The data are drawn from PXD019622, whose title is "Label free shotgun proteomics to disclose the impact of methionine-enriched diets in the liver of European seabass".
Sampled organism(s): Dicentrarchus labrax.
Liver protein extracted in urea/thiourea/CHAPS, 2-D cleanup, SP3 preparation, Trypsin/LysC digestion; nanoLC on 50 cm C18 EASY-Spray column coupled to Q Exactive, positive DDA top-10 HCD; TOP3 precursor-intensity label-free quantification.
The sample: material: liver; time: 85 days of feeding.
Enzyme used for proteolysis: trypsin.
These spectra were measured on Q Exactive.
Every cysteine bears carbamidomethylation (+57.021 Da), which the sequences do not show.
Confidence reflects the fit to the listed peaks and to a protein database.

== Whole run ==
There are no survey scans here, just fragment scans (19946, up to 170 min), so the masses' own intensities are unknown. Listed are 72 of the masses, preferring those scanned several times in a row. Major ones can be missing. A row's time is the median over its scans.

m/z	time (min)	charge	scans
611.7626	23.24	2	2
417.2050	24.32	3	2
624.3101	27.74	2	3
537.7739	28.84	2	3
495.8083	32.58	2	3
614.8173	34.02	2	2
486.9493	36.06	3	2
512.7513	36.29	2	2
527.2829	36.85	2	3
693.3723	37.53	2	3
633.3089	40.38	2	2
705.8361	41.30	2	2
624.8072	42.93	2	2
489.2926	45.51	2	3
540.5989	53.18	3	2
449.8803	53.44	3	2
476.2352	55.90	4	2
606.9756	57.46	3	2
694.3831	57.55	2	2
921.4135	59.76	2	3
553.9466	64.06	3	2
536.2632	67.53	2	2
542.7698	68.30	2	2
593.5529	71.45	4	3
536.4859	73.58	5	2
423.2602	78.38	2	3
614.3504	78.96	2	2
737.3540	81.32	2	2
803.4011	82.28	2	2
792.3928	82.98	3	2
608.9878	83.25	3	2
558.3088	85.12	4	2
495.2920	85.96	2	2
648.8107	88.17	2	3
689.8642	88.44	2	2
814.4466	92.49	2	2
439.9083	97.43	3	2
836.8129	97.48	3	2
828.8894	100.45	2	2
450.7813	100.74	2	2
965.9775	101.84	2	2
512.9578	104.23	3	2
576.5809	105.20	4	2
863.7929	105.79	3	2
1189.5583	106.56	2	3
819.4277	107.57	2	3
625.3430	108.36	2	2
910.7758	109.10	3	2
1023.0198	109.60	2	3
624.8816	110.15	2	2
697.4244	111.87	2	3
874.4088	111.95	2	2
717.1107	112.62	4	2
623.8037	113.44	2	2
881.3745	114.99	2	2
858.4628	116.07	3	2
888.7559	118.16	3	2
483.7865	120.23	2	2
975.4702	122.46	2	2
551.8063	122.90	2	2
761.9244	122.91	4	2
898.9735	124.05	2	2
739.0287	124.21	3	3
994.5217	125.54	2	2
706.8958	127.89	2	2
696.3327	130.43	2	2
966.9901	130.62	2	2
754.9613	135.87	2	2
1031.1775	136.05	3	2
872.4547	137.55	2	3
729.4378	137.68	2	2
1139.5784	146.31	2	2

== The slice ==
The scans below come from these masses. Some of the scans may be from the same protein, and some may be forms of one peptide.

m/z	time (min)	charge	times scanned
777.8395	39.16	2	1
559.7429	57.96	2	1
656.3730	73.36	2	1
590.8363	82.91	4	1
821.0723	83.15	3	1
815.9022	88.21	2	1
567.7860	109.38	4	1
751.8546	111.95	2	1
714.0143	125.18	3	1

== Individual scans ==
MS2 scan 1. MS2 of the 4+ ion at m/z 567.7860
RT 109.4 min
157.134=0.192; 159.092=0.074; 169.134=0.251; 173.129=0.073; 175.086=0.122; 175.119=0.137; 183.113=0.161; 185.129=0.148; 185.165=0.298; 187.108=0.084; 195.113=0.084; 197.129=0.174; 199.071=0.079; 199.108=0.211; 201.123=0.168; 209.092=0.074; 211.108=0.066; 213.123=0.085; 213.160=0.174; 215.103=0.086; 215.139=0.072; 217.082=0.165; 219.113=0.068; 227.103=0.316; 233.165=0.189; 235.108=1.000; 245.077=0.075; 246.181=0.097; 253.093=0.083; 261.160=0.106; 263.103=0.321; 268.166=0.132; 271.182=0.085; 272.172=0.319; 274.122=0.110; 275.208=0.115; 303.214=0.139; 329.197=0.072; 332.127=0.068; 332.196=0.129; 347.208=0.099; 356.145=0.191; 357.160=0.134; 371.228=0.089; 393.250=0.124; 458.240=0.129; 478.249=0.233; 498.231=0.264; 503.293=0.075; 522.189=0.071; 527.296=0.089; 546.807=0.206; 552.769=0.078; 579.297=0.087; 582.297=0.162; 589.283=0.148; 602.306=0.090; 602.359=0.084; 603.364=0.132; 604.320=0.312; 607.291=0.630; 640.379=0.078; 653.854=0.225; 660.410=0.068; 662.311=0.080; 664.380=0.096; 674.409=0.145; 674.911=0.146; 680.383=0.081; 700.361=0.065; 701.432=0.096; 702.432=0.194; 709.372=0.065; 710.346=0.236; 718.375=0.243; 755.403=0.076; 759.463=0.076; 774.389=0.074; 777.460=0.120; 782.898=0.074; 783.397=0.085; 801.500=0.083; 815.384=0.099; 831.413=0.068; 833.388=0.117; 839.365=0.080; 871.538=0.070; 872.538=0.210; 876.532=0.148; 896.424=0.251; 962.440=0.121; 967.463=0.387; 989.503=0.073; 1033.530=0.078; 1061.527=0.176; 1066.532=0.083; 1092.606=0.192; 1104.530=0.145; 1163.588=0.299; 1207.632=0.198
Peaks accounted for: 607.291 (b(5)), 604.320 (y(10)(2+)), 718.375 (y(12)(2+)), 478.249 (b(4)), 653.854 (y(11)(2+)), 546.807 (y(9)(2+)), 1207.632 (y(10)), 1092.606 (y(9)), 356.145 (int(EPE)), 197.129 (y(3)(2+)), 876.532 (y(7)), 589.283 (b(5)-18), 393.250 (y(3)), 777.460 (y(6)), 833.388 (b(7)), 347.208 (b(3)), 815.384 (b(7)-18), 246.181 (y(2)), 664.380 (y(5)), 579.297 (a(5)), 783.397 (y(13)(2+) isotope), 503.293 (y(8)(2+)), 782.898 (y(13)(2+)), 774.389 (y(13)-17(2+)), 329.197 (b(3)-18), 332.127 (int(AME)), 709.372 (y(12)-18(2+))
Suggested sequence: KFAMEPEEVDSEVLRDFVK
Posterior probability: 99%
From: Protein disulfide-isomerase A4 (PDIA4, E6ZII6)
Likely also present: DFLCPVAWYEDRK [z=3] - 263.103 (b(2)), 303.214 (y(2)), 710.346 (y(5)), 896.424 (y(6)), 967.463 (y(7)), 1066.532 (y(8)), 1163.588 (y(9))

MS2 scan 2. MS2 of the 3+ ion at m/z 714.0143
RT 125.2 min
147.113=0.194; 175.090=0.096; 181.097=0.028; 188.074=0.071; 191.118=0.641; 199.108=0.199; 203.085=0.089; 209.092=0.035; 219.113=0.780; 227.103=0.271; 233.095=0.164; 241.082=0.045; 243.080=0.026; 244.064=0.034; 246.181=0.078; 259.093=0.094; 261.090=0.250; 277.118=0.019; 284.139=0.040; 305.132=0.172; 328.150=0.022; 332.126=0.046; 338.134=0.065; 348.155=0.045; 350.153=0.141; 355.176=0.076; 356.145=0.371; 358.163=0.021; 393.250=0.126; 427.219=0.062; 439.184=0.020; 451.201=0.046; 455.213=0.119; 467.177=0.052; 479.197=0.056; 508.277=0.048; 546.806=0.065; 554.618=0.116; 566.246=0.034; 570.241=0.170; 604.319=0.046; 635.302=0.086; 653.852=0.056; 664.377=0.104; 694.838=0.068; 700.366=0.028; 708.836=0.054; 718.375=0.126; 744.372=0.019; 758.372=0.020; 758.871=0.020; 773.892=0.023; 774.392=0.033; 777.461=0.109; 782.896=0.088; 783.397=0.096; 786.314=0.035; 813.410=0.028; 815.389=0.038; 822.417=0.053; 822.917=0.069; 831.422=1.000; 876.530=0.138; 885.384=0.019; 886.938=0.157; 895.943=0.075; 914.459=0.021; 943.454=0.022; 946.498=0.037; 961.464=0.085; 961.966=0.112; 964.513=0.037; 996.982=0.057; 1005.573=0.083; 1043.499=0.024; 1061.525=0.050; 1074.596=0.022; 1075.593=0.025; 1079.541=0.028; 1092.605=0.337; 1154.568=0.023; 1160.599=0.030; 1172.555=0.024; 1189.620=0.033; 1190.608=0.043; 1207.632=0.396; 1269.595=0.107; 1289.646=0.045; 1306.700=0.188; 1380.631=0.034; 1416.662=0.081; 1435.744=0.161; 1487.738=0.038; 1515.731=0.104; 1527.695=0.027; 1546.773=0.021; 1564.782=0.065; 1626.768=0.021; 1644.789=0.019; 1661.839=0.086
Against scan 1, the neutral mass is about 128.09 Da lighter. Recurring here: that scan's y(7), y(9), y(9)(2+), y(10), y(10)(2+), y(11)(2+), y(12)(2+) and y(13)(2+). Moved by the same mass: scan 1's b(3) to 219.113 (b(2) here), b(4) to 350.153 (b(3) here), b(5) to 479.197 (b(4) here).
Peaks accounted for: 831.422 (y(14)(2+)), 219.113 (b(2)), 191.118 (a(2)), 1207.632 (y(10)), 356.145 (int(EPE)), 1092.605 (y(9)), 227.103 (int(EP)), 261.090 (int(ME)), 199.108 (int(EP-28)), 147.113 (y(1)), 1306.700 (y(11)), 570.241 (int(PEEVD)), 233.095 (int(ME-28)), 1435.744 (y(12)), 886.938 (y(15)-18(2+)), 350.153 (b(3)), 876.530 (y(7)), 393.250 (y(3)), 718.375 (y(12)(2+)), 455.213 (int(PEEV)), 961.966 (y(16)(2+) isotope), 777.461 (y(6)), 664.377 (y(5)), 783.397 (y(13)(2+) isotope), 175.090 (int(AM-28)), 259.093 (int(EE)), 203.085 (int(AM)), 782.896 (y(13)(2+)), 1661.839 (y(14)), 961.464 (y(16)(2+)), 1005.573 (y(8)), 246.181 (y(2)), 895.943 (y(15)(2+)), 822.917 (y(14)-18(2+) isotope), 1564.782 (y(13)), 338.134 (int(EPE-18)), 546.806 (y(9)(2+)), 996.982 (y(17)(2+)), 653.852 (y(11)(2+)), 479.197 (b(4)), 822.417 (y(14)-18(2+)), 508.277 (y(4)), 451.201 (a(4)), 604.319 (y(10)(2+)), 332.126 (int(AME)), 241.082 (int(EE-18)), 1190.608 (y(10)-17), 209.092 (int(EP-18)), 1189.620 (y(10)-18), 774.392 (y(13)-18(2+) isotope), 243.080 (int(ME-18)), 1075.593 (y(9)-18 isotope), 773.892 (y(13)-18(2+)), 1074.596 (y(9)-18), 1546.773 (y(13)-18), 358.163 (int(EEV))
Suggested sequence: FAMEPEEVDSEVLRDFVK
Posterior probability: 99%
From: Protein disulfide-isomerase A4 (PDIA4, E6ZII6)

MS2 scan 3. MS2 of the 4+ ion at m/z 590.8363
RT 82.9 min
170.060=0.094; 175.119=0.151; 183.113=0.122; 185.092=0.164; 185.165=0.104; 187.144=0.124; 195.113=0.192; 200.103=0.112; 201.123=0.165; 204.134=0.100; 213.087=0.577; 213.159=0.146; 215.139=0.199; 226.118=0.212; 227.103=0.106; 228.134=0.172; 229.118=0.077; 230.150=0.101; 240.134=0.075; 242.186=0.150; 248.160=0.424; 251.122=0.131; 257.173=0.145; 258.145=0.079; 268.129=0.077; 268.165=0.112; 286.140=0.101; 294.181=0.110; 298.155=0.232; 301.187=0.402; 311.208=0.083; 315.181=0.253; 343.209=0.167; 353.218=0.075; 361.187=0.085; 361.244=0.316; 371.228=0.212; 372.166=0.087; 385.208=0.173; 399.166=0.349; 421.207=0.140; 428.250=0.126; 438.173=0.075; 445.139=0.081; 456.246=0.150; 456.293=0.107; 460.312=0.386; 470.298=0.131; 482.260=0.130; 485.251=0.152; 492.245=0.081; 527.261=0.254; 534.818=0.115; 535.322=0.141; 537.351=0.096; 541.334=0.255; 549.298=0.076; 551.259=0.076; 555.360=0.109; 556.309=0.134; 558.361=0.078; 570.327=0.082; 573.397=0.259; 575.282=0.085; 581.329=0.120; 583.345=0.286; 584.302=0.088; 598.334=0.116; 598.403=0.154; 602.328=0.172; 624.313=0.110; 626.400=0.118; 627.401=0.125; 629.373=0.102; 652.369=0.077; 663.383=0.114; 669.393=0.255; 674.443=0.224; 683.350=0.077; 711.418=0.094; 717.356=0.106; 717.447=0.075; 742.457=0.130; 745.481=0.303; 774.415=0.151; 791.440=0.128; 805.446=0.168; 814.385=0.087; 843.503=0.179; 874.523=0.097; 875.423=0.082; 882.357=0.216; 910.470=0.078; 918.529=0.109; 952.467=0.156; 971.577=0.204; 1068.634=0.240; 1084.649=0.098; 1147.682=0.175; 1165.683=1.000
Peaks accounted for: 1165.683 (y(11)), 248.160 (y(2)), 460.312 (y(4)), 399.166 (int(PDW)), 361.244 (y(3)), 745.481 (y(7)), 583.345 (y(11)(2+)), 573.397 (y(5)), 669.393 (b(6)), 541.334 (b(5)), 1068.634 (y(10)), 674.443 (y(6)), 371.228 (b(3)), 971.577 (y(9)), 1147.682 (y(11)-18), 242.186 (b(2)), 535.322 (y(10)(2+) isotope), 421.207 (int(PPPE)), 470.298 (b(4)), 428.250 (int(KEVA)), 534.818 (y(10)(2+)), 624.313 (int(PDWKP)), 230.150 (y(2)-18), 874.523 (y(8)), 492.245 (int(PPPEA)), 652.369 (b(6)-17), 353.218 (b(3)-18)
Suggested sequence: IKEVAQPDWKPPPEATLVLTK
Posterior probability: 99%
From: Protein disulfide-isomerase A4 (PDIA4, E6ZII6)
Likely also present: RVVISAPSADAPMFVMGVNHEK [z=4] - 527.261 (y(4)), 555.360 (b(5)), 626.400 (b(6)), 683.350 (y(6)), 814.385 (y(7))

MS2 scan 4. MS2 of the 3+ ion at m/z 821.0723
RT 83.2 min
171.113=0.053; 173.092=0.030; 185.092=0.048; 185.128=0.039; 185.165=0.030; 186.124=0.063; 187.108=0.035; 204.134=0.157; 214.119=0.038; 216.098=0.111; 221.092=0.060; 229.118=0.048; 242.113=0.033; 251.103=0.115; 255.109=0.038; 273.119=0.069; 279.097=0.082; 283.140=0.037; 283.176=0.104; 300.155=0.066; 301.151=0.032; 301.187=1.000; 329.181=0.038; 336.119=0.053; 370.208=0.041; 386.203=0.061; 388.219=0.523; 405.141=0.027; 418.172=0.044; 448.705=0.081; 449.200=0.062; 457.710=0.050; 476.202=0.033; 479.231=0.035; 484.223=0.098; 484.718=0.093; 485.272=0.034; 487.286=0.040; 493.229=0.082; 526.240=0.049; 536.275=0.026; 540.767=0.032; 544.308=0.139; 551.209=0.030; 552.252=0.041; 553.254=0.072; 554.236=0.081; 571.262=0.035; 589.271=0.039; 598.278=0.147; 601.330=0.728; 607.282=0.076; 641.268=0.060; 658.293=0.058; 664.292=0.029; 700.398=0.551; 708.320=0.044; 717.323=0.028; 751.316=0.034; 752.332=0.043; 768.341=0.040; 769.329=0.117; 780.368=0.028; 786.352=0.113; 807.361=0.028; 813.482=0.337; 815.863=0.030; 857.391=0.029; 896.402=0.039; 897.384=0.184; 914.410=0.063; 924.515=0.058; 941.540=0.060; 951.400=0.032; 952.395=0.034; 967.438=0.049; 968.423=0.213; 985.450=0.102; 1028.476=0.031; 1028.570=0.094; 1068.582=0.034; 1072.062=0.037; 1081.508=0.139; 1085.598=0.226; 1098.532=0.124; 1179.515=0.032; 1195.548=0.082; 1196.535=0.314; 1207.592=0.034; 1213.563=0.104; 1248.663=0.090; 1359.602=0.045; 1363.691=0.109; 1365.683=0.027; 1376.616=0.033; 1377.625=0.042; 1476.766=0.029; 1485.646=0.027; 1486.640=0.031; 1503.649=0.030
Peaks accounted for: 301.187 (y(3)), 601.330 (y(7)), 700.398 (y(8)), 388.219 (y(4)), 813.482 (y(9)), 1196.535 (b(11)-17), 1085.598 (y(12)), 968.423 (b(9)-17), 897.384 (b(8)-17), 204.134 (y(2)), 598.278 (b(11)-18(2+)), 1081.508 (b(10)-17), 544.308 (y(6)), 1098.532 (b(10)), 769.329 (b(7)-17), 251.103 (int(DY-28)), 786.352 (b(7)), 216.098 (int(SQ)), 1363.691 (y(14)), 1213.563 (b(11)), 283.176 (y(3)-18), 985.450 (b(9)), 484.223 (b(9)-18(2+)), 1028.570 (y(11)), 484.718 (b(9)-17(2+)), 1248.663 (y(13)), 279.097 (int(DY)), 493.229 (b(9)(2+)), 1195.548 (b(11)-18), 448.705 (b(8)-18(2+)), 554.236 (b(5)-17), 607.282 (b(11)(2+)), 553.254 (b(5)-18), 273.119 (int(GSQ)), 300.155 (int(ALD)), 186.124 (y(2)-18), 914.410 (b(8)), 449.200 (b(8)-17(2+)), 386.203 (int(GSQL)), 941.540 (y(10)), 221.092 (int(YG)), 641.268 (b(6)-17), 924.515 (y(10)-17), 658.293 (b(6)), 336.119 (int(DYG)), 457.710 (b(8)(2+)), 967.438 (b(9)-18), 185.092 (int(SP)), 229.118 (int(LD)), 1359.602 (b(12)-17), 708.320 (b(13)-18(2+)), 752.332 (b(14)-17(2+)), 1377.625 (b(12) isotope), 370.208 (y(4)-18), 487.286 (y(5)), 768.341 (b(7)-18), 896.402 (b(8)-18), 185.128 (int(AL)), 255.109 (int(GSQ-18)), 214.119 (int(VGG)), 329.181 (int(SQL)), 187.108 (y(2)-17), 571.262 (b(5)), 1376.616 (b(12)), 242.113 (int(SPG)), 301.151 (int(GGVS)), 540.767 (b(10)-18(2+)), 815.863 (b(15)-18(2+)), 1503.649 (b(14)-17), 1476.766 (y(15)), 717.323 (b(13)(2+))
Suggested sequence: QGTFHSQQALDYGSQLVGGVSPGK
Posterior probability: 99%
From: Succinate--CoA ligase [ADP/GDP-forming] subunit alpha, mitochondrial (SUCLG1, A0A8C4J0E8)

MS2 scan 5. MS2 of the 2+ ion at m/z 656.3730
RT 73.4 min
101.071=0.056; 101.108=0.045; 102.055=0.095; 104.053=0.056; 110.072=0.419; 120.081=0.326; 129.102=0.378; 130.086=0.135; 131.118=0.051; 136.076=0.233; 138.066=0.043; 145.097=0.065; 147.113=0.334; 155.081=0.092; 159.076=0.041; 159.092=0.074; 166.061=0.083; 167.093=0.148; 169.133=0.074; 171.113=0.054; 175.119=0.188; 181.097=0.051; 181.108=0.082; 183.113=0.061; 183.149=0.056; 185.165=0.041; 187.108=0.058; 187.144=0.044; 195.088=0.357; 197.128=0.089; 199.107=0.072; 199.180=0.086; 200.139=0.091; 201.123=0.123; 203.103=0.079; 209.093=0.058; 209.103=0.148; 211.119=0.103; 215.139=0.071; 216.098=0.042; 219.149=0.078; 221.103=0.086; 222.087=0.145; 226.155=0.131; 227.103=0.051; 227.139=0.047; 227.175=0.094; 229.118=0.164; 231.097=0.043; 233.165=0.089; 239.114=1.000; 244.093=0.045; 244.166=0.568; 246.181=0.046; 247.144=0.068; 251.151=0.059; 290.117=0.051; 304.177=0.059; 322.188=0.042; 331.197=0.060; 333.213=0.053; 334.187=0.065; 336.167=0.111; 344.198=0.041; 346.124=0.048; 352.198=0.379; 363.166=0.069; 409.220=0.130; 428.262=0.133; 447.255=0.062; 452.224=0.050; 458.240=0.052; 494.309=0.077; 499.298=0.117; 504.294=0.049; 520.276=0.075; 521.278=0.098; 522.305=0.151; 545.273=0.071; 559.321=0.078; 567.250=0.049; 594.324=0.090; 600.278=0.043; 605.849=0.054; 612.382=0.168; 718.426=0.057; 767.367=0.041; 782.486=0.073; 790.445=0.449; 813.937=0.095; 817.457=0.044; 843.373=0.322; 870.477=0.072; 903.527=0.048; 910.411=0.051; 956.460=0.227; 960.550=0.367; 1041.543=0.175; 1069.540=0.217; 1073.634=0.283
Peaks accounted for: 239.114 (b(2)), 790.445 (y(7)), 110.072 (imm(H)), 352.198 (b(3)), 129.102 (y(1)-18), 960.550 (y(9)), 147.113 (y(1)), 120.081 (imm(F)), 1073.634 (y(10)), 522.305 (b(5)), 130.086 (y(1)-17), 409.220 (b(4)), 211.119 (a(2)), 594.324 (y(5)), 221.103 (b(2)-18), 494.309 (a(5)), 545.273 (int(PVFNS)), 334.187 (b(3)-18), 447.255 (y(4)), 718.426 (b(7)), 605.849 (y(11)(2+)), 333.213 (y(3)), 458.240 (int(PVFN)), 504.294 (b(5)-18), 903.527 (y(8)), 246.181 (y(2)), 101.108 (imm(K)), 344.198 (int(PVF))
Suggested sequence: THLGLPVFNSVK
Posterior probability: 99%
From: Succinate--CoA ligase [ADP/GDP-forming] subunit alpha, mitochondrial (SUCLG1, A0A8C4J0E8)

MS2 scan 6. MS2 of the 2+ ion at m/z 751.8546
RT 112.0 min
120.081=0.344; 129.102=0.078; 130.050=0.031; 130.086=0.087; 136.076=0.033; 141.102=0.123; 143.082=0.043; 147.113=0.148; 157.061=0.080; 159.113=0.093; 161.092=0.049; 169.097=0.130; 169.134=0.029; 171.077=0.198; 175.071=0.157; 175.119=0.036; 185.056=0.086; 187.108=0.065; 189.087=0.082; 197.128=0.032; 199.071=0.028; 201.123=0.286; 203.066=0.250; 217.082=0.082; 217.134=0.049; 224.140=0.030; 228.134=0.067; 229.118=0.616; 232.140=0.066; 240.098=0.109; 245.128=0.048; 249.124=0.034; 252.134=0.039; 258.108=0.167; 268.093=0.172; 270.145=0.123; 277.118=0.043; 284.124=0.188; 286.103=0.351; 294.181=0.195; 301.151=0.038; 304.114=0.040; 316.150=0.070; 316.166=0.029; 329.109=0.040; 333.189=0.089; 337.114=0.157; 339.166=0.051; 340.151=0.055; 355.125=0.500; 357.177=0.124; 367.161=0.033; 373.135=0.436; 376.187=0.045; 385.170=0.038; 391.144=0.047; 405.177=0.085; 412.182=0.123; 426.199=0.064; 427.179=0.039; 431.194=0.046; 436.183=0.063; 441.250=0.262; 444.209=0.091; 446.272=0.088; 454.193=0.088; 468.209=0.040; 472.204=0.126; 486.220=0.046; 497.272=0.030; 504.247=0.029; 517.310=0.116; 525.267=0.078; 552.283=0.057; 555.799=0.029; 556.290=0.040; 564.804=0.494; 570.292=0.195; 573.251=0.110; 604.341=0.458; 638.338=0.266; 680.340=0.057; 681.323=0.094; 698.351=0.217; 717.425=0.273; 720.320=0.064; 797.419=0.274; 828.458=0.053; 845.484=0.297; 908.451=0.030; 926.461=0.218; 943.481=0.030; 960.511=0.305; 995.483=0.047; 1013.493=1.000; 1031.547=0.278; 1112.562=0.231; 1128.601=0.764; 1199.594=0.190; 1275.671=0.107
Peaks accounted for: 1013.493 (y(8)), 373.135 (b(4)-18), 286.103 (b(3)-18), 120.081 (imm(F)), 797.419 (y(6)), 441.250 (y(3)), 203.066 (b(2)), 1112.562 (y(9)), 926.461 (y(7)), 698.351 (y(5)), 570.292 (y(4)), 294.181 (y(2)), 1199.594 (y(10)), 175.071 (a(2)), 147.113 (y(1)), 472.204 (b(5)-18), 357.177 (int(EVQ)), 681.323 (y(5)-17), 444.209 (int(SEVQ)), 130.086 (y(1)-17), 185.056 (b(2)-18), 405.177 (int(QEF)), 129.102 (y(1)-18), 316.150 (int(VSE)), 552.283 (y(4)-18), 680.340 (y(5)-18), 339.166 (int(EVQ-18)), 391.144 (b(4)), 995.483 (y(8)-18), 486.220 (int(EVQE)), 304.114 (b(3)), 908.451 (y(7)-18), 504.247 (int(VQEF))
Suggested sequence: DSTSVSEVQEFFK
Posterior probability: 99%
From: Protein disulfide-isomerase A4 (PDIA4, E6ZII6)

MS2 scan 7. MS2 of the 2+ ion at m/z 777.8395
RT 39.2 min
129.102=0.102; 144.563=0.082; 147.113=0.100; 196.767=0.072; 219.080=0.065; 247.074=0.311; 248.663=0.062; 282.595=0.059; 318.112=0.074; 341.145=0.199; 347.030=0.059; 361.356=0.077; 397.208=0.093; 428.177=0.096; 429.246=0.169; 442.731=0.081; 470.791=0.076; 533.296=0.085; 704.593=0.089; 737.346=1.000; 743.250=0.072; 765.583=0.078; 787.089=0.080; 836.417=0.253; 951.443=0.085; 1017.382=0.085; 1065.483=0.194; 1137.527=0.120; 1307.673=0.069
Peaks accounted for: 737.346 (y(6)), 247.074 (b(2)), 836.417 (y(7)), 341.145 (int(PNE)), 1065.483 (y(9)), 129.102 (y(1)-18), 147.113 (y(1)), 428.177 (int(PNES)), 397.208 (y(3)), 951.443 (y(8)), 318.112 (b(3)), 219.080 (a(2))
Suggested sequence: MDATANDVPNESYK
Posterior probability: 99%
From: Protein disulfide-isomerase A4 (PDIA4, E6ZII6)

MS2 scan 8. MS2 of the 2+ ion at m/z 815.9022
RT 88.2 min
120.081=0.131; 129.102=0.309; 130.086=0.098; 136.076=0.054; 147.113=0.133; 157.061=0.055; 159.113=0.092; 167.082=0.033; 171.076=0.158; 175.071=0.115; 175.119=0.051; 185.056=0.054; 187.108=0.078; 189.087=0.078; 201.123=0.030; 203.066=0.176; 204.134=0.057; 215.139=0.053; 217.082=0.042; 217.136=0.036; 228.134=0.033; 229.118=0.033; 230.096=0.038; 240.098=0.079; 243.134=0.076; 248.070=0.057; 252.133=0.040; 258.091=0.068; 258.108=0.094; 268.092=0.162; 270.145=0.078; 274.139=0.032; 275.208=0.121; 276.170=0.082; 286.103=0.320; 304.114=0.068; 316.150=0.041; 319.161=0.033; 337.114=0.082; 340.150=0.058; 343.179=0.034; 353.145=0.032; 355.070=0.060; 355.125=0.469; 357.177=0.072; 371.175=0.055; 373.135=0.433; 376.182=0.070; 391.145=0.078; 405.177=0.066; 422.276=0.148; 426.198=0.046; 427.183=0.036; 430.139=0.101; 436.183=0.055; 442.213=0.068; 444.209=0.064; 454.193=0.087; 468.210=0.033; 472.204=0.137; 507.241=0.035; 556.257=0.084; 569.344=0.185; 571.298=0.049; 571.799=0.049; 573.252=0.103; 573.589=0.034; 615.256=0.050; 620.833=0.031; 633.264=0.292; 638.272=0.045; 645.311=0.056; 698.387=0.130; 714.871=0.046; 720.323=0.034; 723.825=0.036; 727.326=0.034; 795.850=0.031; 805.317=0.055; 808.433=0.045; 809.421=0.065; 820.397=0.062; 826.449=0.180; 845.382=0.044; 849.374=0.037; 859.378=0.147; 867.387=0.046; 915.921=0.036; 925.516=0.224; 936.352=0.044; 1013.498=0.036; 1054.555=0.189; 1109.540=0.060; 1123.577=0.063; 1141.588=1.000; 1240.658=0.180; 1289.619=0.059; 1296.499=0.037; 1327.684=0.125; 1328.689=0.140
Compared with scan 6, the neutral mass is about 128.10 Da heavier. The peaks in common include scan 6's b(2), b(3), b(4) and y(1). Shifted by that mass: scan 6's y(2) to 422.276 (y(3) here), y(3) to 569.344 (y(4) here), y(4) to 698.387 (y(5) here), y(5) to 826.449 (y(6) here), y(6) to 925.516 (y(7) here).
Peaks accounted for: 1141.588 (y(9)), 373.135 (b(4)-18), 286.103 (b(3)-18), 129.102 (y(1)-18), 925.516 (y(7)), 1054.555 (y(8)), 569.344 (y(4)), 1240.658 (y(10)), 826.449 (y(6)), 203.066 (b(2)), 171.076 (int(ST-18)), 422.276 (y(3)), 1328.689 (y(11) isotope), 472.204 (b(5)-18), 147.113 (y(1)), 120.081 (imm(F)), 698.387 (y(5)), 1327.684 (y(11)), 275.208 (y(2)), 175.071 (a(2)), 130.086 (y(1)-17), 258.108 (int(QE)), 159.113 (int(SV-28)), 276.170 (int(FK)), 240.098 (int(QE-18)), 391.145 (b(4)), 189.087 (int(ST)), 187.108 (int(SV)), 357.177 (int(EVQ)), 304.114 (b(3)), 405.177 (int(QEF)), 809.421 (y(6)-17), 444.209 (int(SEVQ)), 1123.577 (y(9)-18), 185.056 (b(2)-18), 571.799 (y(9)(2+) isotope), 571.298 (y(9)(2+)), 714.871 (y(12)(2+)), 808.433 (y(6)-18), 217.082 (int(SE)), 316.150 (int(VSE)), 228.134 (int(VQ)), 229.118 (int(EV)), 274.139 (int(SVS)), 620.833 (y(10)(2+)), 201.123 (int(EV-28))
Suggested sequence: DSTSVSEVQEFFKK
Posterior probability: 99%
From: Protein disulfide-isomerase A4 (PDIA4, E6ZII6)

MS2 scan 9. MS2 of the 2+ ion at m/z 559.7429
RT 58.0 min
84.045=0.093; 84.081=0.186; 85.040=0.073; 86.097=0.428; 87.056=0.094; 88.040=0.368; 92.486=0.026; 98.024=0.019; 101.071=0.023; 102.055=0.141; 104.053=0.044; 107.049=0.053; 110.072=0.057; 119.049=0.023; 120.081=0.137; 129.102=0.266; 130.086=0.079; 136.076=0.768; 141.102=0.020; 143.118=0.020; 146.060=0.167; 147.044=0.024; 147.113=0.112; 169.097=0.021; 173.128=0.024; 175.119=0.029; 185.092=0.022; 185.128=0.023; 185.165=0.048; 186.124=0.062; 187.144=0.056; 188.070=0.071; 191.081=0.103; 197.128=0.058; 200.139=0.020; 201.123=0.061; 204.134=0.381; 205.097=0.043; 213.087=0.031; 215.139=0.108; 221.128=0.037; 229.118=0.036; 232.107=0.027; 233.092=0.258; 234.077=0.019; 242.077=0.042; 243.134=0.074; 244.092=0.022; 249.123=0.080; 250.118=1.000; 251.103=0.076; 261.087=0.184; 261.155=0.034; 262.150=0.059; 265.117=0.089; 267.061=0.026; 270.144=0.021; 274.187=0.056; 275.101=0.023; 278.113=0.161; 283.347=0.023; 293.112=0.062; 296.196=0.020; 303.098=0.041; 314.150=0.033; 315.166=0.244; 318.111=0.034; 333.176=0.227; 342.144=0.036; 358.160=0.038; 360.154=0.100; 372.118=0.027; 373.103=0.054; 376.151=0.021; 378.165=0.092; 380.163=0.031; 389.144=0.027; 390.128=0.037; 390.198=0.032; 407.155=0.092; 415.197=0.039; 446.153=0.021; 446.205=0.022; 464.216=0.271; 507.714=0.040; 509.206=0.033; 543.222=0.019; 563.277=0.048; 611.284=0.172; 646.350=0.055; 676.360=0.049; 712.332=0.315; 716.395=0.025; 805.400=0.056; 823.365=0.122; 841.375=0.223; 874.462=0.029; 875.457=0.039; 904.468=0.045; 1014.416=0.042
Peaks accounted for: 250.118 (a(2)), 136.076 (imm(Y)), 204.134 (y(2)), 712.332 (y(6)), 464.216 (y(4)), 129.102 (y(1)-18), 315.166 (y(3)-18), 333.176 (y(3)), 841.375 (y(7)), 84.081 (imm(K-17)), 261.087 (b(2)-17), 611.284 (y(5)), 278.113 (b(2)), 102.055 (imm(E)), 120.081 (imm(F)), 823.365 (y(7)-18), 147.113 (y(1)), 360.154 (int(ETF-18)), 87.056 (a(1)), 84.045 (imm(E-18)), 407.155 (b(3)), 378.165 (int(ETF)), 265.117 (int(YE-28)), 249.123 (int(TF)), 130.086 (y(1)-17), 186.124 (y(2)-18), 293.112 (int(YE)), 104.053 (imm(M)), 390.128 (b(3)-17), 221.128 (int(TF-28)), 318.111 (int(MEG)), 509.206 (int(ETFM)), 380.163 (int(TFM)), 389.144 (b(3)-18), 275.101 (int(YE-18)), 446.205 (y(4)-18)
Suggested sequence: NYETFMEGK
Posterior probability: 99%
From: Protein disulfide-isomerase A4 (PDIA4, E6ZII6)

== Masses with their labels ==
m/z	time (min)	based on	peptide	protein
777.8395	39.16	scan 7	MDATANDVPNESYK	PDIA4
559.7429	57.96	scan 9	NYETFMEGK	PDIA4
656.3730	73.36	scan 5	THLGLPVFNSVK	SUCLG1
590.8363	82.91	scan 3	IKEVAQPDWKPPPEATLVLTK	PDIA4
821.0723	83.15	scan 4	QGTFHSQQALDYGSQLVGGVSPGK	SUCLG1
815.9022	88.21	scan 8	DSTSVSEVQEFFKK	PDIA4
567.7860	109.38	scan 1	KFAMEPEEVDSEVLRDFVK	PDIA4
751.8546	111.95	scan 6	DSTSVSEVQEFFK	PDIA4
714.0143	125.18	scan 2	FAMEPEEVDSEVLRDFVK	PDIA4

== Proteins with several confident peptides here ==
- Scans 1, 2, 3, 6, 7, 8 and 9: 7 peptides of Protein disulfide-isomerase A4 (PDIA4, E6ZII6). These scans cover residues 69-77, 162-182, 376-389, 483-501 and 581-594 of its 643 residues.
- Scans 4 and 5: 2 peptides of Succinate--CoA ligase [ADP/GDP-forming] subunit alpha, mitochondrial (SUCLG1, A0A8C4J0E8). These scans cover residues 45-68 and 72-83 of its 324 residues.